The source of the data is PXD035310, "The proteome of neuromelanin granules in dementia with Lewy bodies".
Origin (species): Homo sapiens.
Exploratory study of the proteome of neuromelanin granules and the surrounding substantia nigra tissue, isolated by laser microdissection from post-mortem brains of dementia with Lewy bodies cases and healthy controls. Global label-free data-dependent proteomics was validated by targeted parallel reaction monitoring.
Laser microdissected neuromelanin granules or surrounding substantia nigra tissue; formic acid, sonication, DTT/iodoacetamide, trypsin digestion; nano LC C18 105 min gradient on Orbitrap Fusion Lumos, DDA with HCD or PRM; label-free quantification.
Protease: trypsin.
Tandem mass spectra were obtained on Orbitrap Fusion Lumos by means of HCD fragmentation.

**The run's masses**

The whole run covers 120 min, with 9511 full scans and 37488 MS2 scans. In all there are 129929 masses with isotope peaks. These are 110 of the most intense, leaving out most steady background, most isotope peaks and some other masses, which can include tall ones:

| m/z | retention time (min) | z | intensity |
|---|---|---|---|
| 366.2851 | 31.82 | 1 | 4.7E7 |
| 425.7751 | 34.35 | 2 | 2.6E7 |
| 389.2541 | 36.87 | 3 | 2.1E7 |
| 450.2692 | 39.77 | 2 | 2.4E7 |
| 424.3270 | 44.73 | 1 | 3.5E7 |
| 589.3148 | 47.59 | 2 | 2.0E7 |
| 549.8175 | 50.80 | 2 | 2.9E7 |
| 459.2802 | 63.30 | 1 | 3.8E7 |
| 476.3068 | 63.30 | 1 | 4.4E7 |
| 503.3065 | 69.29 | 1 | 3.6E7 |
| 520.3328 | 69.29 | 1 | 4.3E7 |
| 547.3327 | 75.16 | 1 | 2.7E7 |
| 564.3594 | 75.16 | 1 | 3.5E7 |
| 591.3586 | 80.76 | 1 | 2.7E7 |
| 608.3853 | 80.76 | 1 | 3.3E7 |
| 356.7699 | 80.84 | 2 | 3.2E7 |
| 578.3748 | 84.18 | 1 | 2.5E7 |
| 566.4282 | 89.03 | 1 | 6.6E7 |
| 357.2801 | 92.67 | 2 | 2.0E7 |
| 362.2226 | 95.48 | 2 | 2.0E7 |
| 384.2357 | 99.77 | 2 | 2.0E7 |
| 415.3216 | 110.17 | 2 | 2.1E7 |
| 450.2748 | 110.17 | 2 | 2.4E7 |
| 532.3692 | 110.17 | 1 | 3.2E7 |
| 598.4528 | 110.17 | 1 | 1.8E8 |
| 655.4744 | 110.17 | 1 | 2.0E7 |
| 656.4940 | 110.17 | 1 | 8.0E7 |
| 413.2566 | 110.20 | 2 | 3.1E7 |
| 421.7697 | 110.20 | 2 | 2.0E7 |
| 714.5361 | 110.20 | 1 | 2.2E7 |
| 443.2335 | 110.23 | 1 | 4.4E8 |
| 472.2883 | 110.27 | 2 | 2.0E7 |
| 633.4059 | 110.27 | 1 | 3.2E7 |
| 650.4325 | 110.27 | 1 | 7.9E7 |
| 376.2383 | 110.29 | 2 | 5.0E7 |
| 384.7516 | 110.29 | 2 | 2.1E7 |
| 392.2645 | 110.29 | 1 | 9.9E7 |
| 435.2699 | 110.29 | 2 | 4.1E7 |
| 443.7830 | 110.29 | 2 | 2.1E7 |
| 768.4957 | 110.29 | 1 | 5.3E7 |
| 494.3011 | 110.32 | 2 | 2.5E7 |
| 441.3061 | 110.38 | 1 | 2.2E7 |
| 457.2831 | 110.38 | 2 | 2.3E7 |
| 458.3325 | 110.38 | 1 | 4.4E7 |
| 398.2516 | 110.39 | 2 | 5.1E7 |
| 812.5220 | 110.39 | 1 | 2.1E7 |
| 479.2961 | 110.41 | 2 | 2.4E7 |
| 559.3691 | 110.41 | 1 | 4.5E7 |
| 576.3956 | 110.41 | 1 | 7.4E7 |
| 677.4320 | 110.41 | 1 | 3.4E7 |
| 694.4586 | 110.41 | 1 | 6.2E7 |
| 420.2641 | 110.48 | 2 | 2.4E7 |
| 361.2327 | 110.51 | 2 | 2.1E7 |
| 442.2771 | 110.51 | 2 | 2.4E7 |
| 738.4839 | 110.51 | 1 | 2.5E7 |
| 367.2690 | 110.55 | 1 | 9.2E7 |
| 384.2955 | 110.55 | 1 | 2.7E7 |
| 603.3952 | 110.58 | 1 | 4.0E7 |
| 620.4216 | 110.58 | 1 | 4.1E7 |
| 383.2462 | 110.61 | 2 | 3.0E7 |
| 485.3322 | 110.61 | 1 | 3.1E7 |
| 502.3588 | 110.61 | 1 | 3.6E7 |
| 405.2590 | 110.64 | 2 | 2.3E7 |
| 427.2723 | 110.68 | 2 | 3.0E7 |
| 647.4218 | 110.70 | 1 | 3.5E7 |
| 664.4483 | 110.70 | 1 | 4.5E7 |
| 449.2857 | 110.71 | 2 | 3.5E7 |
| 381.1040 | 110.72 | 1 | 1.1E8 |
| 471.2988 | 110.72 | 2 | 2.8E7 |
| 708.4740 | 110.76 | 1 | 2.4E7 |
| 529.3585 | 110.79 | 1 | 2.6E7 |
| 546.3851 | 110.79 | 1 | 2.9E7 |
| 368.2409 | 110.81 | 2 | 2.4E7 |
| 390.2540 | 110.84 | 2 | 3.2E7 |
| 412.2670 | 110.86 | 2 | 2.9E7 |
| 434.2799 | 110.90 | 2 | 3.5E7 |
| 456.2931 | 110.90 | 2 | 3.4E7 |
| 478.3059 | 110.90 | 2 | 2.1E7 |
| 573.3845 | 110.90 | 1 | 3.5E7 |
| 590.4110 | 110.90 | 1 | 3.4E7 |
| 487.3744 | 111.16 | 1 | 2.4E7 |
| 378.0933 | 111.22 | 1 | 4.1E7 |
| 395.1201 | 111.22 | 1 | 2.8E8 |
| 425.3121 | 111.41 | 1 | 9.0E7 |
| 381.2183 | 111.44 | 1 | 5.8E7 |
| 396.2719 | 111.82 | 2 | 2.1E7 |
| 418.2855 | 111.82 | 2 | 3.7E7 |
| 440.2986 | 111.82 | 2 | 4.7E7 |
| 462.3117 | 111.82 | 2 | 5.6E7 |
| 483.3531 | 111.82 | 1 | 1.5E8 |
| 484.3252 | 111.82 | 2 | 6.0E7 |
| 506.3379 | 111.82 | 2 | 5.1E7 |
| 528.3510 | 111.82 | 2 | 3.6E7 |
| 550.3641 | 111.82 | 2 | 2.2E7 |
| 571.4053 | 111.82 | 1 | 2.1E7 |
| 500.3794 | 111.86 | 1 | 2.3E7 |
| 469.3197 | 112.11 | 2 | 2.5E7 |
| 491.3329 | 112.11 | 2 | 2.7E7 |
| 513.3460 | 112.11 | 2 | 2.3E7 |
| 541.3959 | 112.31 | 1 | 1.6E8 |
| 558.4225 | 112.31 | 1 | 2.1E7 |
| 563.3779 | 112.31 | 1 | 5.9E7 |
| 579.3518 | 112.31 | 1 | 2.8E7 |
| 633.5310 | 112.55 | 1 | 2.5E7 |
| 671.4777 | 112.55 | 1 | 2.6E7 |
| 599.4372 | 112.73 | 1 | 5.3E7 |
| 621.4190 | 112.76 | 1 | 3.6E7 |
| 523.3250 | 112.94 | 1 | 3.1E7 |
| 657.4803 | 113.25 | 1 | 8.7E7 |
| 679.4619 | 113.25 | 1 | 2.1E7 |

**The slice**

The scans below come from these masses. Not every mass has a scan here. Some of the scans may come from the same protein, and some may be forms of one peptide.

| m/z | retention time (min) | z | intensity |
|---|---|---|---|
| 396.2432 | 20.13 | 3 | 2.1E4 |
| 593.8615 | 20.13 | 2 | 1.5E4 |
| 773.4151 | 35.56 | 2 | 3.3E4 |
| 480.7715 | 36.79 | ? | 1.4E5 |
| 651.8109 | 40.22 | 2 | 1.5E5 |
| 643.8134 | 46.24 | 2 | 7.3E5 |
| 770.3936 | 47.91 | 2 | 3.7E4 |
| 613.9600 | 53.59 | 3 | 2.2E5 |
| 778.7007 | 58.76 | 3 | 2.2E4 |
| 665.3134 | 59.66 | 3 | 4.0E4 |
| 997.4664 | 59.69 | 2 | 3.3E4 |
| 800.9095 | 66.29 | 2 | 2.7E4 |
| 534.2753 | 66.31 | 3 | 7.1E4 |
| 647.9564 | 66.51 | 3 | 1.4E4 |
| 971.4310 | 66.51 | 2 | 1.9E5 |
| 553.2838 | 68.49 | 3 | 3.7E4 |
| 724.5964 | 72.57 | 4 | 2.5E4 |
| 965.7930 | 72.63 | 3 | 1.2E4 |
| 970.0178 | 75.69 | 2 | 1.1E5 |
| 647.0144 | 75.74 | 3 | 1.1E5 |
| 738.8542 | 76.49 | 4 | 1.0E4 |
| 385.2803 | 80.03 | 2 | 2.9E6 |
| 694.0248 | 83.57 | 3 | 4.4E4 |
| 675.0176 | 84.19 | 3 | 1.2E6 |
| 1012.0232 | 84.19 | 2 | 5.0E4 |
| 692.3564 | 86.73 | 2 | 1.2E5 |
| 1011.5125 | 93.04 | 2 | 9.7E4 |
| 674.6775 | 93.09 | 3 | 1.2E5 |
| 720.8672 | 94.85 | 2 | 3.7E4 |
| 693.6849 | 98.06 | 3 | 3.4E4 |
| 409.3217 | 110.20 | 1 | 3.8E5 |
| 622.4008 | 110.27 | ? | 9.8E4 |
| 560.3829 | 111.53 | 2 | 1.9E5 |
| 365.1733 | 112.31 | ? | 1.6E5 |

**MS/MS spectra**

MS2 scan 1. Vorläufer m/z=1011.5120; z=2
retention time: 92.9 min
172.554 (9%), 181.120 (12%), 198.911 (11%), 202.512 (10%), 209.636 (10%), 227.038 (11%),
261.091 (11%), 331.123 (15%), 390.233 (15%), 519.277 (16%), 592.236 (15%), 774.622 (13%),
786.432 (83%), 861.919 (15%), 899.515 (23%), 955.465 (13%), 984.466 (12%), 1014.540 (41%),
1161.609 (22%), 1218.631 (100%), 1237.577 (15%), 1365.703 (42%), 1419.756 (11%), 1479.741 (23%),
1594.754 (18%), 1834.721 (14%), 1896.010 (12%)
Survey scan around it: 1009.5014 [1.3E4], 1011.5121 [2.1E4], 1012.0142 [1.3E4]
Assignment: LVSQDNFGFDLPAVEAATK
Assignment confidence: confident, 99%
Source protein: Spectrin beta chain, non-erythrocytic 1 (SPTBN1, Q01082)
Matched peaks: int SQD 331.123, y4 390.233, y5 519.277, y8 786.432, y16++ 861.919, y9 899.515, y10 1014.540, y11 1161.609, y12 1218.631, y13 1365.703, y14 1479.741, y15 1594.754

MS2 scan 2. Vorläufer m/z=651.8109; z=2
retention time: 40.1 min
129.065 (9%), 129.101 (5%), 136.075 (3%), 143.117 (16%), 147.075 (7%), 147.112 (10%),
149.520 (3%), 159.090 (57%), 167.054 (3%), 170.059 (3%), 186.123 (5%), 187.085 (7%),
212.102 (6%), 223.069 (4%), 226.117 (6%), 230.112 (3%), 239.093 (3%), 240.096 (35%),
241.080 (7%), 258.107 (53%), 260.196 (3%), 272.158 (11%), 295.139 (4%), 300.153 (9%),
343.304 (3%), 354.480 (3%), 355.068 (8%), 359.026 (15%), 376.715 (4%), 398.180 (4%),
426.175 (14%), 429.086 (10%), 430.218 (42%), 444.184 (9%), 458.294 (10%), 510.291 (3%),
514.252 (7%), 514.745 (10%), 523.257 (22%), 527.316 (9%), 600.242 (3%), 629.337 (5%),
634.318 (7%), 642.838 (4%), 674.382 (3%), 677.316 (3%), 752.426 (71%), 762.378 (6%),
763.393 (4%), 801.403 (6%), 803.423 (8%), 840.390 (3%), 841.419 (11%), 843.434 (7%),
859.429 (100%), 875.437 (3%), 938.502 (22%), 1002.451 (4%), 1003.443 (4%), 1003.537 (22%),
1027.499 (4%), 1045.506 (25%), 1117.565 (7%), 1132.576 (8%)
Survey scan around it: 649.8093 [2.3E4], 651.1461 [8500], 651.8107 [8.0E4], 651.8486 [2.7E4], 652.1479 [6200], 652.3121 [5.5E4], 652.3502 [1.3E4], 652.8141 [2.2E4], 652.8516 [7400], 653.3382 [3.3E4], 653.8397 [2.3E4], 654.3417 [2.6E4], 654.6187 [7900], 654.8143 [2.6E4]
Assignment: EQWPQC(+57.02)P(+15.99)TIK
Assignment confidence: leaning, 70%
Source protein: Cathepsin B (CTSB, P07858), if the peptide is right
Matched peaks: y1-H2O 129.101, y1 147.112, immonium W 159.090, int PQ 226.117, a2 230.112, b2-H2O 240.096, b2-NH3 241.080, b2 258.107, y2 260.196, b3-H2O 426.175, y7++ 430.218, b3 444.184, y8-H2O++ 514.252, y8-NH3++ 514.745, y8++ 523.257, int PQC(+57.02)P(+15.99)T 600.242, y5 634.318, y6 762.378, y7-H2O 841.419, y7 859.429, y8-H2O 1027.499, y8 1045.506

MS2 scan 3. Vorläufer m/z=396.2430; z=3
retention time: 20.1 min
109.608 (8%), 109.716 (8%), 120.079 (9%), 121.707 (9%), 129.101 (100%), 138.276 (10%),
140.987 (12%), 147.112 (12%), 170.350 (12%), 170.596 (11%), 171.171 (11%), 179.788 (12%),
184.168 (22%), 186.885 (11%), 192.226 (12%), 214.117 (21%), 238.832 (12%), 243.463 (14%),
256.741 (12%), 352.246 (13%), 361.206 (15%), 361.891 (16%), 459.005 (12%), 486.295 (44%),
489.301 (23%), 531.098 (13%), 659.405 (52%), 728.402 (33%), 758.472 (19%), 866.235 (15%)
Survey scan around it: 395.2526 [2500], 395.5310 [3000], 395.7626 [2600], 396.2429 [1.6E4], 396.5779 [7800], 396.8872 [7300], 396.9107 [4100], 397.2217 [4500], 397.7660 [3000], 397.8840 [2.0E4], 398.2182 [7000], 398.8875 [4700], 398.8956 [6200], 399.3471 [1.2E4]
Assignment: SKGGVVGIKVDK
Assignment confidence: confident, 98%
Source protein: Fructose-bisphosphate aldolase A (ALDOA, P04075)
Matched peaks: y1-H2O 129.101, y1 147.112, int GGV 214.117, y3 361.206, y10++ 486.295, y4 489.301, y6 659.405, y7 758.472

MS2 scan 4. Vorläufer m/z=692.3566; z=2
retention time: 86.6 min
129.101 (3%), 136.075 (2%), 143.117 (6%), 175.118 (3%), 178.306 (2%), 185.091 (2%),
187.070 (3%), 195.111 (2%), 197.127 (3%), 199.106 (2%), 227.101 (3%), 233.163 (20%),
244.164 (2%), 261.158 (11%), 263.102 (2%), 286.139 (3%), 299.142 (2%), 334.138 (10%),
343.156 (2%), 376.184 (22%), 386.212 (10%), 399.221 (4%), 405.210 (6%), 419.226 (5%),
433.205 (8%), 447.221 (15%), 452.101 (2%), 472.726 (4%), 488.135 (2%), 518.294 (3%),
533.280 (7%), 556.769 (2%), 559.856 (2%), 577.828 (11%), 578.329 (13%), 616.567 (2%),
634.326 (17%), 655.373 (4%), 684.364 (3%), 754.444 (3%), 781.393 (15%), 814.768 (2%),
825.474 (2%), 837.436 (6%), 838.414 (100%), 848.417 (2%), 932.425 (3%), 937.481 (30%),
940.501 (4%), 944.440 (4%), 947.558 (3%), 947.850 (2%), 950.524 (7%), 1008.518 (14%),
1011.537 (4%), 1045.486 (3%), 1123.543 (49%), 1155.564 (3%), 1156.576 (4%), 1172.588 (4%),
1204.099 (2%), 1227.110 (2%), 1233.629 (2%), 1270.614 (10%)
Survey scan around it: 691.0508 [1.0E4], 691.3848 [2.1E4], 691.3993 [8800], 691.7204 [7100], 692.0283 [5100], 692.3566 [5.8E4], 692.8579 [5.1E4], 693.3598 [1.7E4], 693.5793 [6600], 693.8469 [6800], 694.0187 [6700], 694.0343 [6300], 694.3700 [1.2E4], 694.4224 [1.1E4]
Assignment: IFDAVGFTFPNR
Assignment confidence: confident, 99%
Source protein: Neurochondrin (NCDN, Q9UBB6)
Matched peaks: y1 175.118, int DA 187.070, a2 233.163, b2 261.158, int FD 263.102, int DAV 286.139, int FDA 334.138, int DAVG 343.156, b3 376.184, y3 386.212, int VGFT 405.210, a4 419.226, int FDAV 433.205, b4 447.221, y4 533.280, y5 634.326, y6 781.393, y7 838.414, y8 937.481, y9 1008.518, y10 1123.543, y11 1270.614

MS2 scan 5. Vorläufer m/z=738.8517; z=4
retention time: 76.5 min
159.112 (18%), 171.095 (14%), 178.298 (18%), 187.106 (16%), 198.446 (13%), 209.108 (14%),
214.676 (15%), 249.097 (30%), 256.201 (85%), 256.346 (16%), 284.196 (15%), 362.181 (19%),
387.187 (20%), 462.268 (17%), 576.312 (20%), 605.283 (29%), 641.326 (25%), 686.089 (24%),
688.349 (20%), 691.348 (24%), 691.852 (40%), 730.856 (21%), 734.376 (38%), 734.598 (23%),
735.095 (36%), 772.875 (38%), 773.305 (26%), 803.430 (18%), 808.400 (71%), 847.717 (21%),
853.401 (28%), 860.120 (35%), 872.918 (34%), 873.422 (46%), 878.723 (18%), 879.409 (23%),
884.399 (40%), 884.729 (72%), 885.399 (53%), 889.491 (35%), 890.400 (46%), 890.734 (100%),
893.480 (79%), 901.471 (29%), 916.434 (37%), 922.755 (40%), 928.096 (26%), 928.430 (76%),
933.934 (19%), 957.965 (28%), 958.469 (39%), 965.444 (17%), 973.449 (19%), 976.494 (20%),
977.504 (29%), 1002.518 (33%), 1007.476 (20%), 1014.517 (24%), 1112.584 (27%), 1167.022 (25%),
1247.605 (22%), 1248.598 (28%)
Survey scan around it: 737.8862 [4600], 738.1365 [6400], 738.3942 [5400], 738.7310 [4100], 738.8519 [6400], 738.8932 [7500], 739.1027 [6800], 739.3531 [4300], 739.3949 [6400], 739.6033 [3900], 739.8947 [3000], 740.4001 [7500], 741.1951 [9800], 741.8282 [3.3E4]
Assignment: (+57.02)-LLEAHEEQNSEAYTEAVKEFDSISR
Assignment confidence: tentative, 60%
Source protein: Beta-soluble NSF attachment protein (NAPB, Q9H115), if the peptide is right
Matched peaks: a2 256.201, b2 284.196, y4 462.268, y10++ 576.312, y12++ 691.348, y12++ isotope 691.852, precursor-NH3++++ 734.598, y13++ 772.875, y14++ 808.400, y7 853.401, y15++ 872.918, y15++ isotope 873.422, b7 879.409, y23+++ 890.400, y23+++ isotope 890.734, y16++ 916.434, y24+++ 928.096, y24+++ isotope 928.430, y17++ 973.449, b8 1007.476

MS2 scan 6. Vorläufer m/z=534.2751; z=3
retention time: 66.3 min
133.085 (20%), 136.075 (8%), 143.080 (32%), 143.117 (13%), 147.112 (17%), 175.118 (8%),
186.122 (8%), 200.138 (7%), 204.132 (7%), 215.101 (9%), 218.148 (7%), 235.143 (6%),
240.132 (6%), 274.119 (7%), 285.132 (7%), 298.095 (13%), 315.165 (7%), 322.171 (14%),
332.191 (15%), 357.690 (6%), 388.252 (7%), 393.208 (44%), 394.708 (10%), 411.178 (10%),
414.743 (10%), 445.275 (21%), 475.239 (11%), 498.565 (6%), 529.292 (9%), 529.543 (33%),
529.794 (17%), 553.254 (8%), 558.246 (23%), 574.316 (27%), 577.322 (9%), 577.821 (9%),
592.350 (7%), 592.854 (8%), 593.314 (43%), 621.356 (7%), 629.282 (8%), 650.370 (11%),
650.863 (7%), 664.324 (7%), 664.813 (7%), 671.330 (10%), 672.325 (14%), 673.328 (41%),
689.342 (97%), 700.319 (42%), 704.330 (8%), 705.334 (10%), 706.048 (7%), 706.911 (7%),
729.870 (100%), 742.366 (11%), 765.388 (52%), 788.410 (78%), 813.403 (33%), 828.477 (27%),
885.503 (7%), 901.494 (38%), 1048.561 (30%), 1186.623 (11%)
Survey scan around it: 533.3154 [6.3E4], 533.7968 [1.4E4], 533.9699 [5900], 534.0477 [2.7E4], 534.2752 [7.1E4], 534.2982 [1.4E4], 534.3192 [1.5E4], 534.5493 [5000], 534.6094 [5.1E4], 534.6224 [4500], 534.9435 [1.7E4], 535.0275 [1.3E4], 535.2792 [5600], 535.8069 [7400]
Assignment: AALC(+57.02)HFIVDELNAK
Assignment confidence: confident, 99%
Source protein: Beta-soluble NSF attachment protein (NAPB, Q9H115)
Matched peaks: b2 143.080, y1 147.112, y2-H2O 200.138, int VD 215.101, y2 218.148, int LC(+57.02) 274.119, int HF 285.132, int C(+57.02)H 298.095, y3-NH3 315.165, y3 332.191, y7++ 394.708, int LC(+57.02)H 411.178, y4 445.275, b5 553.254, int LC(+57.02)HF 558.246, y5 574.316, y10++ 593.314, y11-H2O++ 664.324, y11-NH3++ 664.813, y6-H2O 671.330, a6 672.325, y11++ 673.328, y6 689.342, b6 700.319, y12++ 729.870, y13++ 765.388, y7 788.410, b7 813.403, y8 901.494, y9 1048.561

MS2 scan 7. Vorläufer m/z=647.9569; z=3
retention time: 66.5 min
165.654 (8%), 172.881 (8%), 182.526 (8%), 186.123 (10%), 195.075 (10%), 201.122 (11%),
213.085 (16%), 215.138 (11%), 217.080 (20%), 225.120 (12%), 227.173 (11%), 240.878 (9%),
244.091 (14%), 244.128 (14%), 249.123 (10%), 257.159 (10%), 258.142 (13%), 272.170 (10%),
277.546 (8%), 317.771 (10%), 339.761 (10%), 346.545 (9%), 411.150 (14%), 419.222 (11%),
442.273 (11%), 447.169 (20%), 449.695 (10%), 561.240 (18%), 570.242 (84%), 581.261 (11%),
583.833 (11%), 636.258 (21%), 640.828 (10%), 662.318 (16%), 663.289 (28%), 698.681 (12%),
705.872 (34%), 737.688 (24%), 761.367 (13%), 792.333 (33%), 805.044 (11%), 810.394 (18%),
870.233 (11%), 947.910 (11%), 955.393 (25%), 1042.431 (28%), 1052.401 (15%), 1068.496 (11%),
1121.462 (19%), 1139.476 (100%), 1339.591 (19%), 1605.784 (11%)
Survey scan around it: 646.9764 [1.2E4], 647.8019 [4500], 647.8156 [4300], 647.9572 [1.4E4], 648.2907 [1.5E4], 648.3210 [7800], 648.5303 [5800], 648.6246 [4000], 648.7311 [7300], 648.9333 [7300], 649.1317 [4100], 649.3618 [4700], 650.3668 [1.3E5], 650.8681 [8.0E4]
Assignment: (+42.01)-STDTGVSLPSYEEDQGSK
Assignment confidence: fairly confident, 90%
Source protein: HIG1 domain family member 1A, mitochondrial (HIGD1A, Q9Y241)
Matched peaks: int SL 201.122, b2-H2O 213.085, int TD 217.080, int DQ 244.091, int GVS 244.128, int TGV 258.142, y4 419.222, b4 447.169, y10-H2O++ 561.240, y10++ 570.242, y6 663.289, y7 792.333, y8 955.393, y9 1042.431, y10-H2O 1121.462, y10 1139.476, y12 1339.591

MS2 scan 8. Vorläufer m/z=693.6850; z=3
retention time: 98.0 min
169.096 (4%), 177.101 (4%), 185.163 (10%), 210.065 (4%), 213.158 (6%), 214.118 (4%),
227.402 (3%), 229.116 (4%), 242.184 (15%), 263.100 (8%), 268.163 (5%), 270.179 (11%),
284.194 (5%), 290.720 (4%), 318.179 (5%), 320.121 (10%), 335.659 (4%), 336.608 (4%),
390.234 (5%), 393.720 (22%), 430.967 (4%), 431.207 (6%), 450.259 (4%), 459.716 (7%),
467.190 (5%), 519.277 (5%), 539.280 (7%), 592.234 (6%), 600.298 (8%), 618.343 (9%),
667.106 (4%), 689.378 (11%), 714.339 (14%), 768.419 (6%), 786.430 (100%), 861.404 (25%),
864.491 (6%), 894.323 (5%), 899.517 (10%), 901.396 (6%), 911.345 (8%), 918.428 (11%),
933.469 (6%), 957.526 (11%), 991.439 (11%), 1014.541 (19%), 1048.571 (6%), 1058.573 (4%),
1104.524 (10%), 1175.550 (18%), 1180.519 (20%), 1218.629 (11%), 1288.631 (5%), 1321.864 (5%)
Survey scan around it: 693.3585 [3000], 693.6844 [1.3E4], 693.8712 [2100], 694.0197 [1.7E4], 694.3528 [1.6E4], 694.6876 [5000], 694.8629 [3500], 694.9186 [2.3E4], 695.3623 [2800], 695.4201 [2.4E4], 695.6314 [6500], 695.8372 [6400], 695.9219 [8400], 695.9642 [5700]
Relative to scan 1, this peptide measures about 57.02 Da heavier. The peaks in common include scan 1's y4, y5, y8, y9, y10 and y12.
Assignment: (+57.02)-LVSQDNFGFDLPAVEAATK
Assignment confidence: leaning, 70%
Source protein: Spectrin beta chain, non-erythrocytic 1 (SPTBN1, Q01082), if the peptide is right
Matched peaks: int PA 169.096, int DL 229.116, a2 242.184, int FD 263.100, int PAV 268.163, b2 270.179, int GFD 320.121, y4 390.234, y8++ 393.720, y9++ 450.259, int FGFD 467.190, y5 519.277, int PAVEAA 539.280, b5 600.298, y6 618.343, y7 689.378, b6 714.339, y8-H2O 768.419, y8 786.430, b7 861.404, y9 899.517, b8-NH3 901.396, b8 918.428, y10 1014.541, b10 1180.519, y12 1218.629

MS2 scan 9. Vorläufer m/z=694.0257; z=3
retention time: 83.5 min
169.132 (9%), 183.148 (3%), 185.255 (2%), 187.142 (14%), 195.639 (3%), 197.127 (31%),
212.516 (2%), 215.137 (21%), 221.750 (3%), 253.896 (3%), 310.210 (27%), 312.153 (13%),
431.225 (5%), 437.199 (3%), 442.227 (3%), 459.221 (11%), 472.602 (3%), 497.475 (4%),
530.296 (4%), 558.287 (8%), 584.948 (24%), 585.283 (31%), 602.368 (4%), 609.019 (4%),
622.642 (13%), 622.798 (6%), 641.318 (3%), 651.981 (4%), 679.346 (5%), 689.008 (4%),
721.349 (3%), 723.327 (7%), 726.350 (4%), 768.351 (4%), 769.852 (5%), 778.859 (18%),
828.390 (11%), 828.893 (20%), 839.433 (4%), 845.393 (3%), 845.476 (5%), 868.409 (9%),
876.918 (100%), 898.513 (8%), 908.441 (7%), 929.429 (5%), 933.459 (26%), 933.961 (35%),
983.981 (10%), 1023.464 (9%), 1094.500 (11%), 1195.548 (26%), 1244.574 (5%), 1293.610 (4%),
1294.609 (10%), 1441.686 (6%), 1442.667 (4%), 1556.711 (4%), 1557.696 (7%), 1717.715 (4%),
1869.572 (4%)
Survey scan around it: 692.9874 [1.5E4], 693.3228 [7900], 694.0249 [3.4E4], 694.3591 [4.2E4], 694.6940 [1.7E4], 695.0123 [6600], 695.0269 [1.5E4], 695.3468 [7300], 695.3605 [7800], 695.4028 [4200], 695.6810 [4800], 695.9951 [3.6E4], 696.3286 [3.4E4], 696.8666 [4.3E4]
Assignment: ITLPVDFVTADK(+57.02)FDENAK
Assignment confidence: leaning, 80%
Source protein: Phosphoglycerate kinase 1 (PGK1, P00558), if the peptide is right
Matched peaks: a2 187.142, b2-H2O 197.127, b2 215.137, b3-H2O 310.210, int PVD 312.153, int PVDF 459.221, int PVDFV 558.287, y15+++ 584.948, y15+++ isotope 585.283, y16+++ 622.642, y12++ 721.349, y6 723.327, y13-H2O++ 769.852, y13++ 778.859, y14++ 828.390, y14++ isotope 828.893, y15-NH3++ 868.409, y15++ 876.918, y7 908.441, y16++ 933.459, y16++ isotope 933.961, y17++ 983.981, y8 1023.464, y9 1094.500, y10 1195.548, y11 1294.609, y12 1441.686, y13 1556.711

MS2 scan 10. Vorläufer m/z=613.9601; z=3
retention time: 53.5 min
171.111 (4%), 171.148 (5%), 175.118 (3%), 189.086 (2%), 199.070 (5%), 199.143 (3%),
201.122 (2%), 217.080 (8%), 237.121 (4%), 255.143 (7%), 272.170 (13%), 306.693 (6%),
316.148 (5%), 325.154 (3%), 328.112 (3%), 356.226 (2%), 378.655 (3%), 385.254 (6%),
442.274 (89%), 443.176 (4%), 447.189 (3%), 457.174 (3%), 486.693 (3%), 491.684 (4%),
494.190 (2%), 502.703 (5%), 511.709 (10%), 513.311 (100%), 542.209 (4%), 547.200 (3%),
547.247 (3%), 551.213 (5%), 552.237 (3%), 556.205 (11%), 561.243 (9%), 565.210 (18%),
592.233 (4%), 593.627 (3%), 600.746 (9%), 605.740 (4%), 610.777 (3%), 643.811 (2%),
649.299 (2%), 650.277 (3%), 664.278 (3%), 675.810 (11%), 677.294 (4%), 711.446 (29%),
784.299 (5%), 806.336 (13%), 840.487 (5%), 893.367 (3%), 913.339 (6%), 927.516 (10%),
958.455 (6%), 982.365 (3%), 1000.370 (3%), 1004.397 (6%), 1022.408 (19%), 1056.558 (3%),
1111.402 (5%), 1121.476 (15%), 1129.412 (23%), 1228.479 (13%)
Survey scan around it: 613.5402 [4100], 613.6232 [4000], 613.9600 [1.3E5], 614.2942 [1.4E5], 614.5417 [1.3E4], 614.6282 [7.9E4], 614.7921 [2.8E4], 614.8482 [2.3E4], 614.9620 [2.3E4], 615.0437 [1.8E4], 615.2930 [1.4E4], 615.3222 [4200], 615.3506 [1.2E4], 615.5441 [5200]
Assignment: GQDH(+15.99)C(+57.02)GIESEVVAGIPR
Assignment confidence: leaning, 65%
Source protein: Cathepsin B (CTSB, P07858), if the peptide is right
Matched peaks: int GI 171.111, int VV-CO 171.148, y1 175.118, int ES-CO 189.086, int ES-H2O 199.070, int VV 199.143, int ES 217.080, y2-NH3 255.143, y2 272.170, y6++ 306.693, int SEV 316.148, y7++ 356.226, y3 385.254, y4 442.274, b8++ 457.174, b9-H2O++ 491.684, y5 513.311, b10-H2O++ 556.205, b10++ 565.210, b11-H2O++ 605.740, b12++ 664.278, y7 711.446, b7 784.299, y8 840.487, b8 913.339, y9 927.516, b9-H2O 982.365, b9 1000.370, y10 1056.558, b10-H2O 1111.402, b10 1129.412, b11 1228.479

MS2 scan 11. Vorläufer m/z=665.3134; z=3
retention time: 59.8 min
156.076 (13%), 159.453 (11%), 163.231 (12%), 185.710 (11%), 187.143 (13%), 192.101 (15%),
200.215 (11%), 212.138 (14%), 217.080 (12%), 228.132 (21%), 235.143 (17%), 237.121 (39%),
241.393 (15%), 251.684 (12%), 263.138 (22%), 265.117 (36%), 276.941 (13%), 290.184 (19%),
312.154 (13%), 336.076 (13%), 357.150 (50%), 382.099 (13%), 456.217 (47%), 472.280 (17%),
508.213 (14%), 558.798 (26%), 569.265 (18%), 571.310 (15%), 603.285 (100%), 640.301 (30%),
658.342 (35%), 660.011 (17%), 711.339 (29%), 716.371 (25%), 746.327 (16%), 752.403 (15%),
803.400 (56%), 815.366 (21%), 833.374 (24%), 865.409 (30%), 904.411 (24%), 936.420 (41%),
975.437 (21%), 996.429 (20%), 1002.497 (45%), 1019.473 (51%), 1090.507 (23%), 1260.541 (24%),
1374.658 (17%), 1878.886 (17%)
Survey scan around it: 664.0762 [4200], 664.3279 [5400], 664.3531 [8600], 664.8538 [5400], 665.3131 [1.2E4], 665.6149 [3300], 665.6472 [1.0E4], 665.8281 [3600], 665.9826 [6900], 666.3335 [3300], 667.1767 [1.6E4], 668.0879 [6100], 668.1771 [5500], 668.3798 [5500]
Assignment: YTPSGQAGAAASESLFVSNH
Assignment confidence: confident, 99%
Source protein: Fructose-bisphosphate aldolase A (ALDOA, P04075)
Matched peaks: y1 156.076, int SE 217.080, a2 237.121, b2 265.117, y3 357.150, y4 456.217, y5 603.285, y6 716.371, y7 803.400, b9-H2O 815.366, b9 833.374, y18++ 865.409, b10 904.411, y9 1019.473, y10 1090.507, b14-H2O 1260.541

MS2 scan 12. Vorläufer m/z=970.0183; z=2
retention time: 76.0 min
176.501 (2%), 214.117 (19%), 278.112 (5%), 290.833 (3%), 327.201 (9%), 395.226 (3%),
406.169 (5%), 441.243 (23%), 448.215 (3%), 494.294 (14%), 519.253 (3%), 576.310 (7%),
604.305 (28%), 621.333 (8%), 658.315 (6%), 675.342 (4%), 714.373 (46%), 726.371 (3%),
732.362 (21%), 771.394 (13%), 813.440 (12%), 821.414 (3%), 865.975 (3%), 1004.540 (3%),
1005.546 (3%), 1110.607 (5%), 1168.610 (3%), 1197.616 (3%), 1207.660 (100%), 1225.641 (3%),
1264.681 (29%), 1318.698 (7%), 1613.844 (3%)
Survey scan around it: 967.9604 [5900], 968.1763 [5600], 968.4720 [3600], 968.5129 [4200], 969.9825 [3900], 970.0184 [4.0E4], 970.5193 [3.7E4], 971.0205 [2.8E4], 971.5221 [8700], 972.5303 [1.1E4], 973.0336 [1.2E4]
Assignment: VRLC(+57.02)DLLSHLQRSGER
Assignment confidence: tentative, 60%
Source protein: Caspase recruitment domain-containing protein 19 (CARD19, Q96LW7), if the peptide is right
Matched peaks: y4 448.215, y5 604.305, y6-H2O 714.373, y6 732.362, b10 1207.660, b11-NH3 1318.698

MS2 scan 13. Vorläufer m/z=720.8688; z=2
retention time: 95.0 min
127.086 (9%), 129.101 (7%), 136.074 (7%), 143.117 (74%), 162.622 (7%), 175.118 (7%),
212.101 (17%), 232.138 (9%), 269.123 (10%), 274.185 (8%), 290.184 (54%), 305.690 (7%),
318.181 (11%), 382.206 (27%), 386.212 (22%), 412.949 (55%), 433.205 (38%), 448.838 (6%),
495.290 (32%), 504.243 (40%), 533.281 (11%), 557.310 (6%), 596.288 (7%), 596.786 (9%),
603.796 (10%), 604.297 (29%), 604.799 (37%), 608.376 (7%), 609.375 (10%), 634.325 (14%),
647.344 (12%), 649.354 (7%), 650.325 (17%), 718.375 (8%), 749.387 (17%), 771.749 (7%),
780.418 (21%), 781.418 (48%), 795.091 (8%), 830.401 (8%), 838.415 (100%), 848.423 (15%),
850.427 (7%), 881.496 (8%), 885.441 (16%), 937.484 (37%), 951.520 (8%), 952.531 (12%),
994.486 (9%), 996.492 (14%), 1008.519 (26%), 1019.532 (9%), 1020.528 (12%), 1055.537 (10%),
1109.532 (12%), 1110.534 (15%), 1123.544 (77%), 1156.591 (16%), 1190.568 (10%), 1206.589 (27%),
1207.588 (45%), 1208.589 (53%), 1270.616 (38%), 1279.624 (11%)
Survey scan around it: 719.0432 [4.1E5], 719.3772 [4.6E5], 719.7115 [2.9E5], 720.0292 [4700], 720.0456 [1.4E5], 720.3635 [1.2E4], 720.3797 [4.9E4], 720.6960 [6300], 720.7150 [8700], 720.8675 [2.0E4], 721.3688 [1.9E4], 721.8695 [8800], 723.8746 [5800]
Relative to scan 4, this peptide measures about 57.02 Da heavier. Shared peaks include that scan's y3, y4, y5, y7, y8, y9, y10 and y11. Shifted by that mass: scan 4's b2 to 318.181, b3 to 433.205, b4 to 504.243.
Assignment: (+57.02)-IFDAVGFTFPNR
Assignment confidence: fairly confident, 90%
Source protein: Neurochondrin (NCDN, Q9UBB6)
Matched peaks: a1 143.117, y1 175.118, int PN 212.101, a2 290.184, b2 318.181, y3 386.212, b3 433.205, b4 504.243, y4 533.281, y5 634.325, y7 838.415, y8 937.484, y9 1008.519, y10 1123.544, y11 1270.616

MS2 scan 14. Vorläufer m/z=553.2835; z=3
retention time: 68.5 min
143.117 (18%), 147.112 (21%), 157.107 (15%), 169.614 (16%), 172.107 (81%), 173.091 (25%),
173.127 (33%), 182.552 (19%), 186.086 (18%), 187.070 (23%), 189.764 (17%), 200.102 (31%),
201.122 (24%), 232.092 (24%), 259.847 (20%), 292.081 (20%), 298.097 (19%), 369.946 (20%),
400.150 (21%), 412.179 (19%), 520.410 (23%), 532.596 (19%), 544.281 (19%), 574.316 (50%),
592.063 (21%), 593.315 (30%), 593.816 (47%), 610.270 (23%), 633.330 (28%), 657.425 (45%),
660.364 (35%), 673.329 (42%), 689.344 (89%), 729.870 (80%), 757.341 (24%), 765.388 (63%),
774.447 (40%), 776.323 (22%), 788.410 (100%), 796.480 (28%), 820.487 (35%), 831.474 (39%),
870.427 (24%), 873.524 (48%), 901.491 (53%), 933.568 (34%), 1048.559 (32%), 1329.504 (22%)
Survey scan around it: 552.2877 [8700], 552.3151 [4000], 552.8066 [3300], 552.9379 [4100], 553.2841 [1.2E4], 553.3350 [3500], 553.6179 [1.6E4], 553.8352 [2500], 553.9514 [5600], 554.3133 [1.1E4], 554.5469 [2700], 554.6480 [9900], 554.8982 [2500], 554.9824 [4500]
Compared with scan 6, this peptide measures about 57.03 Da heavier. The peaks in common include that scan's y6, y7, y8, y9, y10++, y11++, y12++ and y13++. Moved by the same mass: that scan's b2 to 200.102, b5 to 610.270, b6 to 757.341, b7 to 870.427.
Assignment: (+57.02)-AALC(+57.02)HFIVDELNAK
Assignment confidence: fairly confident, 85%
Source protein: Beta-soluble NSF attachment protein (NAPB, Q9H115)
Matched peaks: y1 147.112, a2 172.107, int NA 186.086, b2 200.102, y2-NH3 201.122, int C(+57.02)H 298.097, y5 574.316, y10++ 593.315, b5 610.270, y11++ 673.329, y6 689.344, y12++ 729.870, b6 757.341, y13++ 765.388, y7 788.410, b7 870.427, y8 901.491, y9 1048.559

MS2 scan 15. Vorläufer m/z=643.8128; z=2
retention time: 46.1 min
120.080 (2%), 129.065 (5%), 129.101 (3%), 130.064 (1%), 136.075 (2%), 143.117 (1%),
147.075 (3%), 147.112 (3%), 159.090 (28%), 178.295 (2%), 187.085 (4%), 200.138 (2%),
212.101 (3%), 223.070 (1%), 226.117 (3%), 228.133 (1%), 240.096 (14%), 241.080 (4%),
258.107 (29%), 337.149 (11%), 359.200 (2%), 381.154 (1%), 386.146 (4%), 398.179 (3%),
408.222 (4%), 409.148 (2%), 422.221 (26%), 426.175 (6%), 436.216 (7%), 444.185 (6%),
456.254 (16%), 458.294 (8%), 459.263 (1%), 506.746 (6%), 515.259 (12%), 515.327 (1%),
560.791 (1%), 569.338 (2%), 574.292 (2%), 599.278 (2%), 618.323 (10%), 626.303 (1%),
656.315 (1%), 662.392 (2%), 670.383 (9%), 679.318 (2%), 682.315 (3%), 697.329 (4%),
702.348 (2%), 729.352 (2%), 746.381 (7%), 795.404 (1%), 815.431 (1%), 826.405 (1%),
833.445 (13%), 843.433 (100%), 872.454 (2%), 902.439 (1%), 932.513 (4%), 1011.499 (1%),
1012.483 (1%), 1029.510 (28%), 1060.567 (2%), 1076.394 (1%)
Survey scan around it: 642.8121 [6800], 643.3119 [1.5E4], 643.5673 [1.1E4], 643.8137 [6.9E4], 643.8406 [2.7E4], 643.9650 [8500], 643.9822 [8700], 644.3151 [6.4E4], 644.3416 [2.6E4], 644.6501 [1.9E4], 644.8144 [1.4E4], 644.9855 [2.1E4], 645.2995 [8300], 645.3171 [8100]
Assignment: EQWPQC(+57.02)PTIK
Assignment confidence: confident, 99%
Source protein: Cathepsin B (CTSB, P07858)
Matched peaks: y1-H2O 129.101, y1 147.112, immonium W 159.090, int PQ 226.117, b2-H2O 240.096, b2-NH3 241.080, b2 258.107, int PQC(+57.02) 386.146, y7++ 422.221, b3-H2O 426.175, b3 444.185, y4 458.294, y8-NH3++ 506.746, y8++ 515.259, y5 618.323, int PQC(+57.02)PTI 697.329, y6-NH3 729.352, y6 746.381, y7-NH3 826.405, y7 843.433, y8-H2O 1011.499, y8-NH3 1012.483, y8 1029.510

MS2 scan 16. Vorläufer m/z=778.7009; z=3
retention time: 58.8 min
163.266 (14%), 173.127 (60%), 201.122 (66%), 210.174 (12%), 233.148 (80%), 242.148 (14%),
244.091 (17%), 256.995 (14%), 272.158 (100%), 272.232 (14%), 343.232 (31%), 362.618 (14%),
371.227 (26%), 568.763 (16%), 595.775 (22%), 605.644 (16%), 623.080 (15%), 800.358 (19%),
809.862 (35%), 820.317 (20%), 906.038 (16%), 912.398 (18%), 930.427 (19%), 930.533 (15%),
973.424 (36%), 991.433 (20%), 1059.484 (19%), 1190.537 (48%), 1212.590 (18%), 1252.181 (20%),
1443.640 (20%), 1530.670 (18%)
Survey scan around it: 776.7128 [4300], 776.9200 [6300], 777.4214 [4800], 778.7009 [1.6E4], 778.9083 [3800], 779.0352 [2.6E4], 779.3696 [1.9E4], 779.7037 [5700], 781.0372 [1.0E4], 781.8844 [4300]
Assignment: SLAVC(+57.02)EESSARPGGESLQDQTL
Assignment confidence: fairly confident, 90%
Source protein: Isoform 2 of cAMP-regulated phosphoprotein 21 (ARPP21, Q9UBL0-2)
Matched peaks: a2 173.127, b2 201.122, y2 233.148, int LQ 242.148, int QD 244.091, b3 272.158, a4 343.232, b4 371.227, b11++ 595.775, b16-H2O++ 800.358, y18-H2O++ 973.424, b11 1190.537, b15 1530.670

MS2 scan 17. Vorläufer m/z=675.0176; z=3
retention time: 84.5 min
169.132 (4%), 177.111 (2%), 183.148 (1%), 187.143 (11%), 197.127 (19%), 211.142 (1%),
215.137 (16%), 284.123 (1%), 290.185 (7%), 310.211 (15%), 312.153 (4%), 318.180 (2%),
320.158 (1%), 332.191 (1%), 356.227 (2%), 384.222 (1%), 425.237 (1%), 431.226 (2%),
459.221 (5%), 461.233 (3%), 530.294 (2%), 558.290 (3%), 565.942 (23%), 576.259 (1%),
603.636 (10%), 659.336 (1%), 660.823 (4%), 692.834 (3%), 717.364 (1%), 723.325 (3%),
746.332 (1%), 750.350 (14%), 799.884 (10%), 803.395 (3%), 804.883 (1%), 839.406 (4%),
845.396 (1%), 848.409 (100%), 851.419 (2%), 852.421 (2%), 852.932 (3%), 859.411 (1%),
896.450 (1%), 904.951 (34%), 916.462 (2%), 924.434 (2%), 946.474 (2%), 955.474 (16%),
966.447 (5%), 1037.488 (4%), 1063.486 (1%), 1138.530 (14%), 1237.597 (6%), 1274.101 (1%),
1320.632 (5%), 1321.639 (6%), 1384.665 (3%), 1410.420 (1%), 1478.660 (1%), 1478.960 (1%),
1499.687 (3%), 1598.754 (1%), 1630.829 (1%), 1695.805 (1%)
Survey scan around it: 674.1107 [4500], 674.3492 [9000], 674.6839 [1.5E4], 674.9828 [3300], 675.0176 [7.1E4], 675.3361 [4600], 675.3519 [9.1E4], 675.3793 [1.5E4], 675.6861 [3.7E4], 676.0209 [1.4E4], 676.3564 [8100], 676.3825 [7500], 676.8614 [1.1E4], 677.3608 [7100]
Assignment: ITLPVDFVTADKFDENAK
Assignment confidence: confident, 99%
Source protein: Phosphoglycerate kinase 1 (PGK1, P00558)
Matched peaks: int LP-CO 183.148, a2 187.143, b2-H2O 197.127, int LP 211.142, b2 215.137, b3-H2O 310.211, int PVD 312.153, y3 332.191, int LPVD 425.237, int PVDF 459.221, y4 461.233, int PVDFV 558.290, y15+++ 565.942, y5 576.259, y16+++ 603.636, int PVDFVT 659.336, y12++ 692.834, y6 723.325, y13++ 750.350, y14++ 799.884, y15-H2O++ 839.406, y15++ 848.409, y7 851.419, y7 isotope 852.421, y16++ 904.951, y17-H2O++ 946.474, y17++ 955.474, y8 966.447, y9 1037.488, y10 1138.530, y11 1237.597, y12 1384.665, y13 1499.687, y14 1598.754, y15 1695.805

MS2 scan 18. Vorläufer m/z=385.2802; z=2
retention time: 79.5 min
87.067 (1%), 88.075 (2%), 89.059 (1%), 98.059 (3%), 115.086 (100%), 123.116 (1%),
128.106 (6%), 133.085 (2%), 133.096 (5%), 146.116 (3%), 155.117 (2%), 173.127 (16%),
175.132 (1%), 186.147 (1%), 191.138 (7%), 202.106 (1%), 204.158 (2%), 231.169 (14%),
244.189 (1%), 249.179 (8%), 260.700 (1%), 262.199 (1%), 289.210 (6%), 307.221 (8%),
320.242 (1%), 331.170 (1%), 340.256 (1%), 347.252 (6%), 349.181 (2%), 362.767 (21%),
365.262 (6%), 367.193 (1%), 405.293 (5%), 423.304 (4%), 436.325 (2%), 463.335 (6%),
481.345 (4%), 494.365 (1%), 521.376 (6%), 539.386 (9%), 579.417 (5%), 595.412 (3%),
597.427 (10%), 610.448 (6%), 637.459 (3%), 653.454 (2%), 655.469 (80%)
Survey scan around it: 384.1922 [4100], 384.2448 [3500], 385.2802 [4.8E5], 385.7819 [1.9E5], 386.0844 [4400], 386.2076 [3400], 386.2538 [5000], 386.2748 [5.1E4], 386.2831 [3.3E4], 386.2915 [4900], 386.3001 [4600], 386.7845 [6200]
Assignment: unidentified

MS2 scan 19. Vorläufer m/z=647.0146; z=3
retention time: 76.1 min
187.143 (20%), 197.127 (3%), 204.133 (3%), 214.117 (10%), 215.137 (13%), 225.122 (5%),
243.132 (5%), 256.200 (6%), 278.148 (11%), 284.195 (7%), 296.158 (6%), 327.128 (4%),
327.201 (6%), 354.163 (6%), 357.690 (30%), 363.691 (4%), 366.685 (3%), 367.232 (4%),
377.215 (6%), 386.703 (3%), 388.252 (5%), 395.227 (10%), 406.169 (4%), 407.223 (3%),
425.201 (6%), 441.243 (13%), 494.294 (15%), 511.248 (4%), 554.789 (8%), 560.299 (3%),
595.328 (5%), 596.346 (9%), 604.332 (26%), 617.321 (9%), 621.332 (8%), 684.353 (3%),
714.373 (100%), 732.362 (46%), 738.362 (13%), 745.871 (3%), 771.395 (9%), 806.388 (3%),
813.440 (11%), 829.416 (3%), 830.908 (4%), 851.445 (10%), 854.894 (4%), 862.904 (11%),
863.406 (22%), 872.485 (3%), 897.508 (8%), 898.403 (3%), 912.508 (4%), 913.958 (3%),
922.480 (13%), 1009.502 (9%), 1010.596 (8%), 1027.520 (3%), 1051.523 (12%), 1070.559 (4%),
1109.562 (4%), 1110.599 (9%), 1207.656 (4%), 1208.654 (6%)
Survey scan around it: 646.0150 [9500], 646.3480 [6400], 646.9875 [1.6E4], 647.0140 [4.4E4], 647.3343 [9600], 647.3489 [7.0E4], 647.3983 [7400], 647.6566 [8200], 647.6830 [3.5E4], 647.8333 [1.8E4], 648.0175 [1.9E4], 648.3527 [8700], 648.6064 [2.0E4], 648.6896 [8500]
Assignment: VRLC(+57.02)DLLSHLQRSGER
Assignment confidence: tentative, 40%
Source protein: Caspase recruitment domain-containing protein 19 (CARD19, Q96LW7), if the peptide is right
Matched peaks: y6-H2O++ 357.690, y6++ 366.685, b10-H2O++ 595.328, b10++ 604.332, y6-H2O 714.373, y6 732.362, y9-H2O 1051.523, b10 1207.656, b10 isotope 1208.654

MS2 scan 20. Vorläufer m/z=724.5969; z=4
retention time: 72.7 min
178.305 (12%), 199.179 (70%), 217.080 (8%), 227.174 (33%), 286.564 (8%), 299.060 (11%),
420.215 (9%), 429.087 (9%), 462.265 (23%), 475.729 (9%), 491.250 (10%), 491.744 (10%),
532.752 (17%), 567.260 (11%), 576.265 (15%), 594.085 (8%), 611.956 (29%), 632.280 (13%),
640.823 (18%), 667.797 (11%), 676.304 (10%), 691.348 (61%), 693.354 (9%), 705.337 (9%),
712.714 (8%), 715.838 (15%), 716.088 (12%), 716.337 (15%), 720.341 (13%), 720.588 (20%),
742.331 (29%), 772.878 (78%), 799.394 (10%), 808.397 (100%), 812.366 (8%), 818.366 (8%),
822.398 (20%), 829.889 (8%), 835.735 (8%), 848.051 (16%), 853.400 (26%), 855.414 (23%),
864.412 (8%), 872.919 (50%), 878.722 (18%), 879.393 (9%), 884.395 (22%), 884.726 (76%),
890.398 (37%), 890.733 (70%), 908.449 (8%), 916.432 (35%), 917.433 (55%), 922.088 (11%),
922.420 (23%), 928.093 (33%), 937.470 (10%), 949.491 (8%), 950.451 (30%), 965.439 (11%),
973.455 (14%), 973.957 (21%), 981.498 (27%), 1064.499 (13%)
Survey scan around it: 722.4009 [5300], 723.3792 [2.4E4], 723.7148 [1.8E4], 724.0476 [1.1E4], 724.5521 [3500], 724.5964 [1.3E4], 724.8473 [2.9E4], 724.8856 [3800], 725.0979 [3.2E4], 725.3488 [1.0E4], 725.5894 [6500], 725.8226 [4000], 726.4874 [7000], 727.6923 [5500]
Assignment: LLEAHEEQNSEAYTEAVKEFDSISR
Assignment confidence: confident, 99%
Source protein: Beta-soluble NSF attachment protein (NAPB, Q9H115)
Matched peaks: a2 199.179, int SE 217.080, b2 227.174, y4 462.265, b8++ 475.729, y8++ 491.250, b9++ 532.752, b10-H2O++ 567.260, b10++ 576.265, b11-NH3++ 632.280, y11++ 640.823, b12-NH3++ 667.797, b12++ 676.304, y12++ 691.348, b6 693.354, precursor-NH3++++ 720.341, precursor-NH3++++ isotope 720.588, y13++ 772.878, y14-H2O++ 799.394, y14++ 808.397, b7 822.398, y7 853.400, y15-NH3++ 864.412, y15++ 872.919, y23+++ 890.398, y23+++ isotope 890.733, y16++ 916.432, y24+++ 928.093, b8 950.451, y17++ 973.455, y17++ isotope 973.957, y8 981.498, b9 1064.499

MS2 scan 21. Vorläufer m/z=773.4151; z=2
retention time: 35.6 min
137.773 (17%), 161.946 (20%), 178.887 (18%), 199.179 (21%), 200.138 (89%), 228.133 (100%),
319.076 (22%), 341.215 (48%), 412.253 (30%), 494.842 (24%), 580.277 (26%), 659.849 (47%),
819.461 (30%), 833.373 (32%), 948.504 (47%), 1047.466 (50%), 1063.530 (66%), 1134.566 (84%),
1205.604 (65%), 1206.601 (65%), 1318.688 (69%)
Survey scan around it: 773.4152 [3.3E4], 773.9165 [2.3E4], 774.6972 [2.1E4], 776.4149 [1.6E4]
Assignment: (+57.02)-GILAADESTGSIAKR
Assignment confidence: doubtful, 35%
Source protein: Fructose-bisphosphate aldolase A (ALDOA, P04075), if the peptide is right
Matched peaks: a2 200.138, b2 228.133, b3 341.215, b4 412.253, y13++ 659.849, y8 819.461, y9 948.504, y10 1063.530, y11 1134.566, y12 1205.604, y12 isotope 1206.601, y13 1318.688

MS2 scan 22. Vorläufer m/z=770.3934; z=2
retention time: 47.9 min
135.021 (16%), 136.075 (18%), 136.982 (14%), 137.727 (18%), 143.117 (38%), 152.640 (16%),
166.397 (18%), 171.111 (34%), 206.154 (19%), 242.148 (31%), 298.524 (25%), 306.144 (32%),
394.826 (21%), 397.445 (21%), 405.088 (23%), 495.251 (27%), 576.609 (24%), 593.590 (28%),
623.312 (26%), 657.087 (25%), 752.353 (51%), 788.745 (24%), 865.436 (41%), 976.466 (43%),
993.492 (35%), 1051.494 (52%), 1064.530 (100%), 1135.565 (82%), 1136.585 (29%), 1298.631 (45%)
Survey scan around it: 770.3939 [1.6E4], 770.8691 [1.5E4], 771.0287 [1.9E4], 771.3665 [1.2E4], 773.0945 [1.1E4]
Assignment: none found

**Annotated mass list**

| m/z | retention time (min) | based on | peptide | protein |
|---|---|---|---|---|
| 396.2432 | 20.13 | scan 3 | SKGGVVGIKVDK | ALDOA |
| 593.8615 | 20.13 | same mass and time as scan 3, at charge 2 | SKGGVVGIKVDK | ALDOA |
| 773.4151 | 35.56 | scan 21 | (+57.02)-GILAADESTGSIAKR (only a guess) | ALDOA, if the peptide is right |
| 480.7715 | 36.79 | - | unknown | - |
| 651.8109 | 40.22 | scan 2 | EQWPQC(+57.02)P(+15.99)TIK (uncertain) | CTSB, if the peptide is right |
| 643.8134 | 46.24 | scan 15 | EQWPQC(+57.02)PTIK | CTSB |
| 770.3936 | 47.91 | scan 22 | unknown | - |
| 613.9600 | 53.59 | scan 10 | GQDH(+15.99)C(+57.02)GIESEVVAGIPR (uncertain) | CTSB, if the peptide is right |
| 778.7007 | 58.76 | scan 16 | SLAVC(+57.02)EESSARPGGESLQDQTL | ARPP21 |
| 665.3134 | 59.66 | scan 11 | YTPSGQAGAAASESLFVSNH | ALDOA |
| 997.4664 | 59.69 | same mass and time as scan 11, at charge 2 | YTPSGQAGAAASESLFVSNH | ALDOA |
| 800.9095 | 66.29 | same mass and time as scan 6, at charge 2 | AALC(+57.02)HFIVDELNAK | NAPB |
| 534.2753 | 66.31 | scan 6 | AALC(+57.02)HFIVDELNAK | NAPB |
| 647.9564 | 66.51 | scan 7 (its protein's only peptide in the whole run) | (+42.01)-STDTGVSLPSYEEDQGSK | HIGD1A (rests on one peptide) |
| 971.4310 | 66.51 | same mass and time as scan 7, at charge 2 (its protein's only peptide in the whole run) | (+42.01)-STDTGVSLPSYEEDQGSK | HIGD1A (rests on one peptide) |
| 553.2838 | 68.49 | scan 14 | (+57.02)-AALC(+57.02)HFIVDELNAK | NAPB |
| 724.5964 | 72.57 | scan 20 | LLEAHEEQNSEAYTEAVKEFDSISR | NAPB |
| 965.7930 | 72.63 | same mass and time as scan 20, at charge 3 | LLEAHEEQNSEAYTEAVKEFDSISR | NAPB |
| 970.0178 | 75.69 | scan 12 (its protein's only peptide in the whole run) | VRLC(+57.02)DLLSHLQRSGER (uncertain) | CARD19, if the peptide is right (rests on one peptide) |
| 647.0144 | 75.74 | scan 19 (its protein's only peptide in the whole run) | VRLC(+57.02)DLLSHLQRSGER (only a guess) | CARD19, if the peptide is right (rests on one peptide) |
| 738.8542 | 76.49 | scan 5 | (+57.02)-LLEAHEEQNSEAYTEAVKEFDSISR (uncertain) | NAPB, if the peptide is right |
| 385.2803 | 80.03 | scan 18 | unknown | - |
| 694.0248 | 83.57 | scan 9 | ITLPVDFVTADK(+57.02)FDENAK (uncertain) | PGK1, if the peptide is right |
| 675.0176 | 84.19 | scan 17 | ITLPVDFVTADKFDENAK | PGK1 |
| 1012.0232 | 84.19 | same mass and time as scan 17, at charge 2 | ITLPVDFVTADKFDENAK | PGK1 |
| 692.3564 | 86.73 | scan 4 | IFDAVGFTFPNR | NCDN |
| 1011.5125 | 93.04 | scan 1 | LVSQDNFGFDLPAVEAATK | SPTBN1 |
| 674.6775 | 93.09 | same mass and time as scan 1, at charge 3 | LVSQDNFGFDLPAVEAATK | SPTBN1 |
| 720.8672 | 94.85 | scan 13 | (+57.02)-IFDAVGFTFPNR | NCDN |
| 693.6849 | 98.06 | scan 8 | (+57.02)-LVSQDNFGFDLPAVEAATK (uncertain) | SPTBN1, if the peptide is right |
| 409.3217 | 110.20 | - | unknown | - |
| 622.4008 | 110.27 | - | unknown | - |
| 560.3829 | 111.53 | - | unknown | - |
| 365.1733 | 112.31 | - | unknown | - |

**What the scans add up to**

- Scans 3 and 11: 2 peptides of Fructose-bisphosphate aldolase A (ALDOA, P04075). These scans cover residues 100-111 and 343-362 of its 364 residues. Scan 21 may belong here too.
- Scans 6, 14 and 20: 2 peptides of Beta-soluble NSF attachment protein (NAPB, Q9H115). These scans cover residues 209-222 and 247-271 of its 298 residues. Scan 5 may belong here too.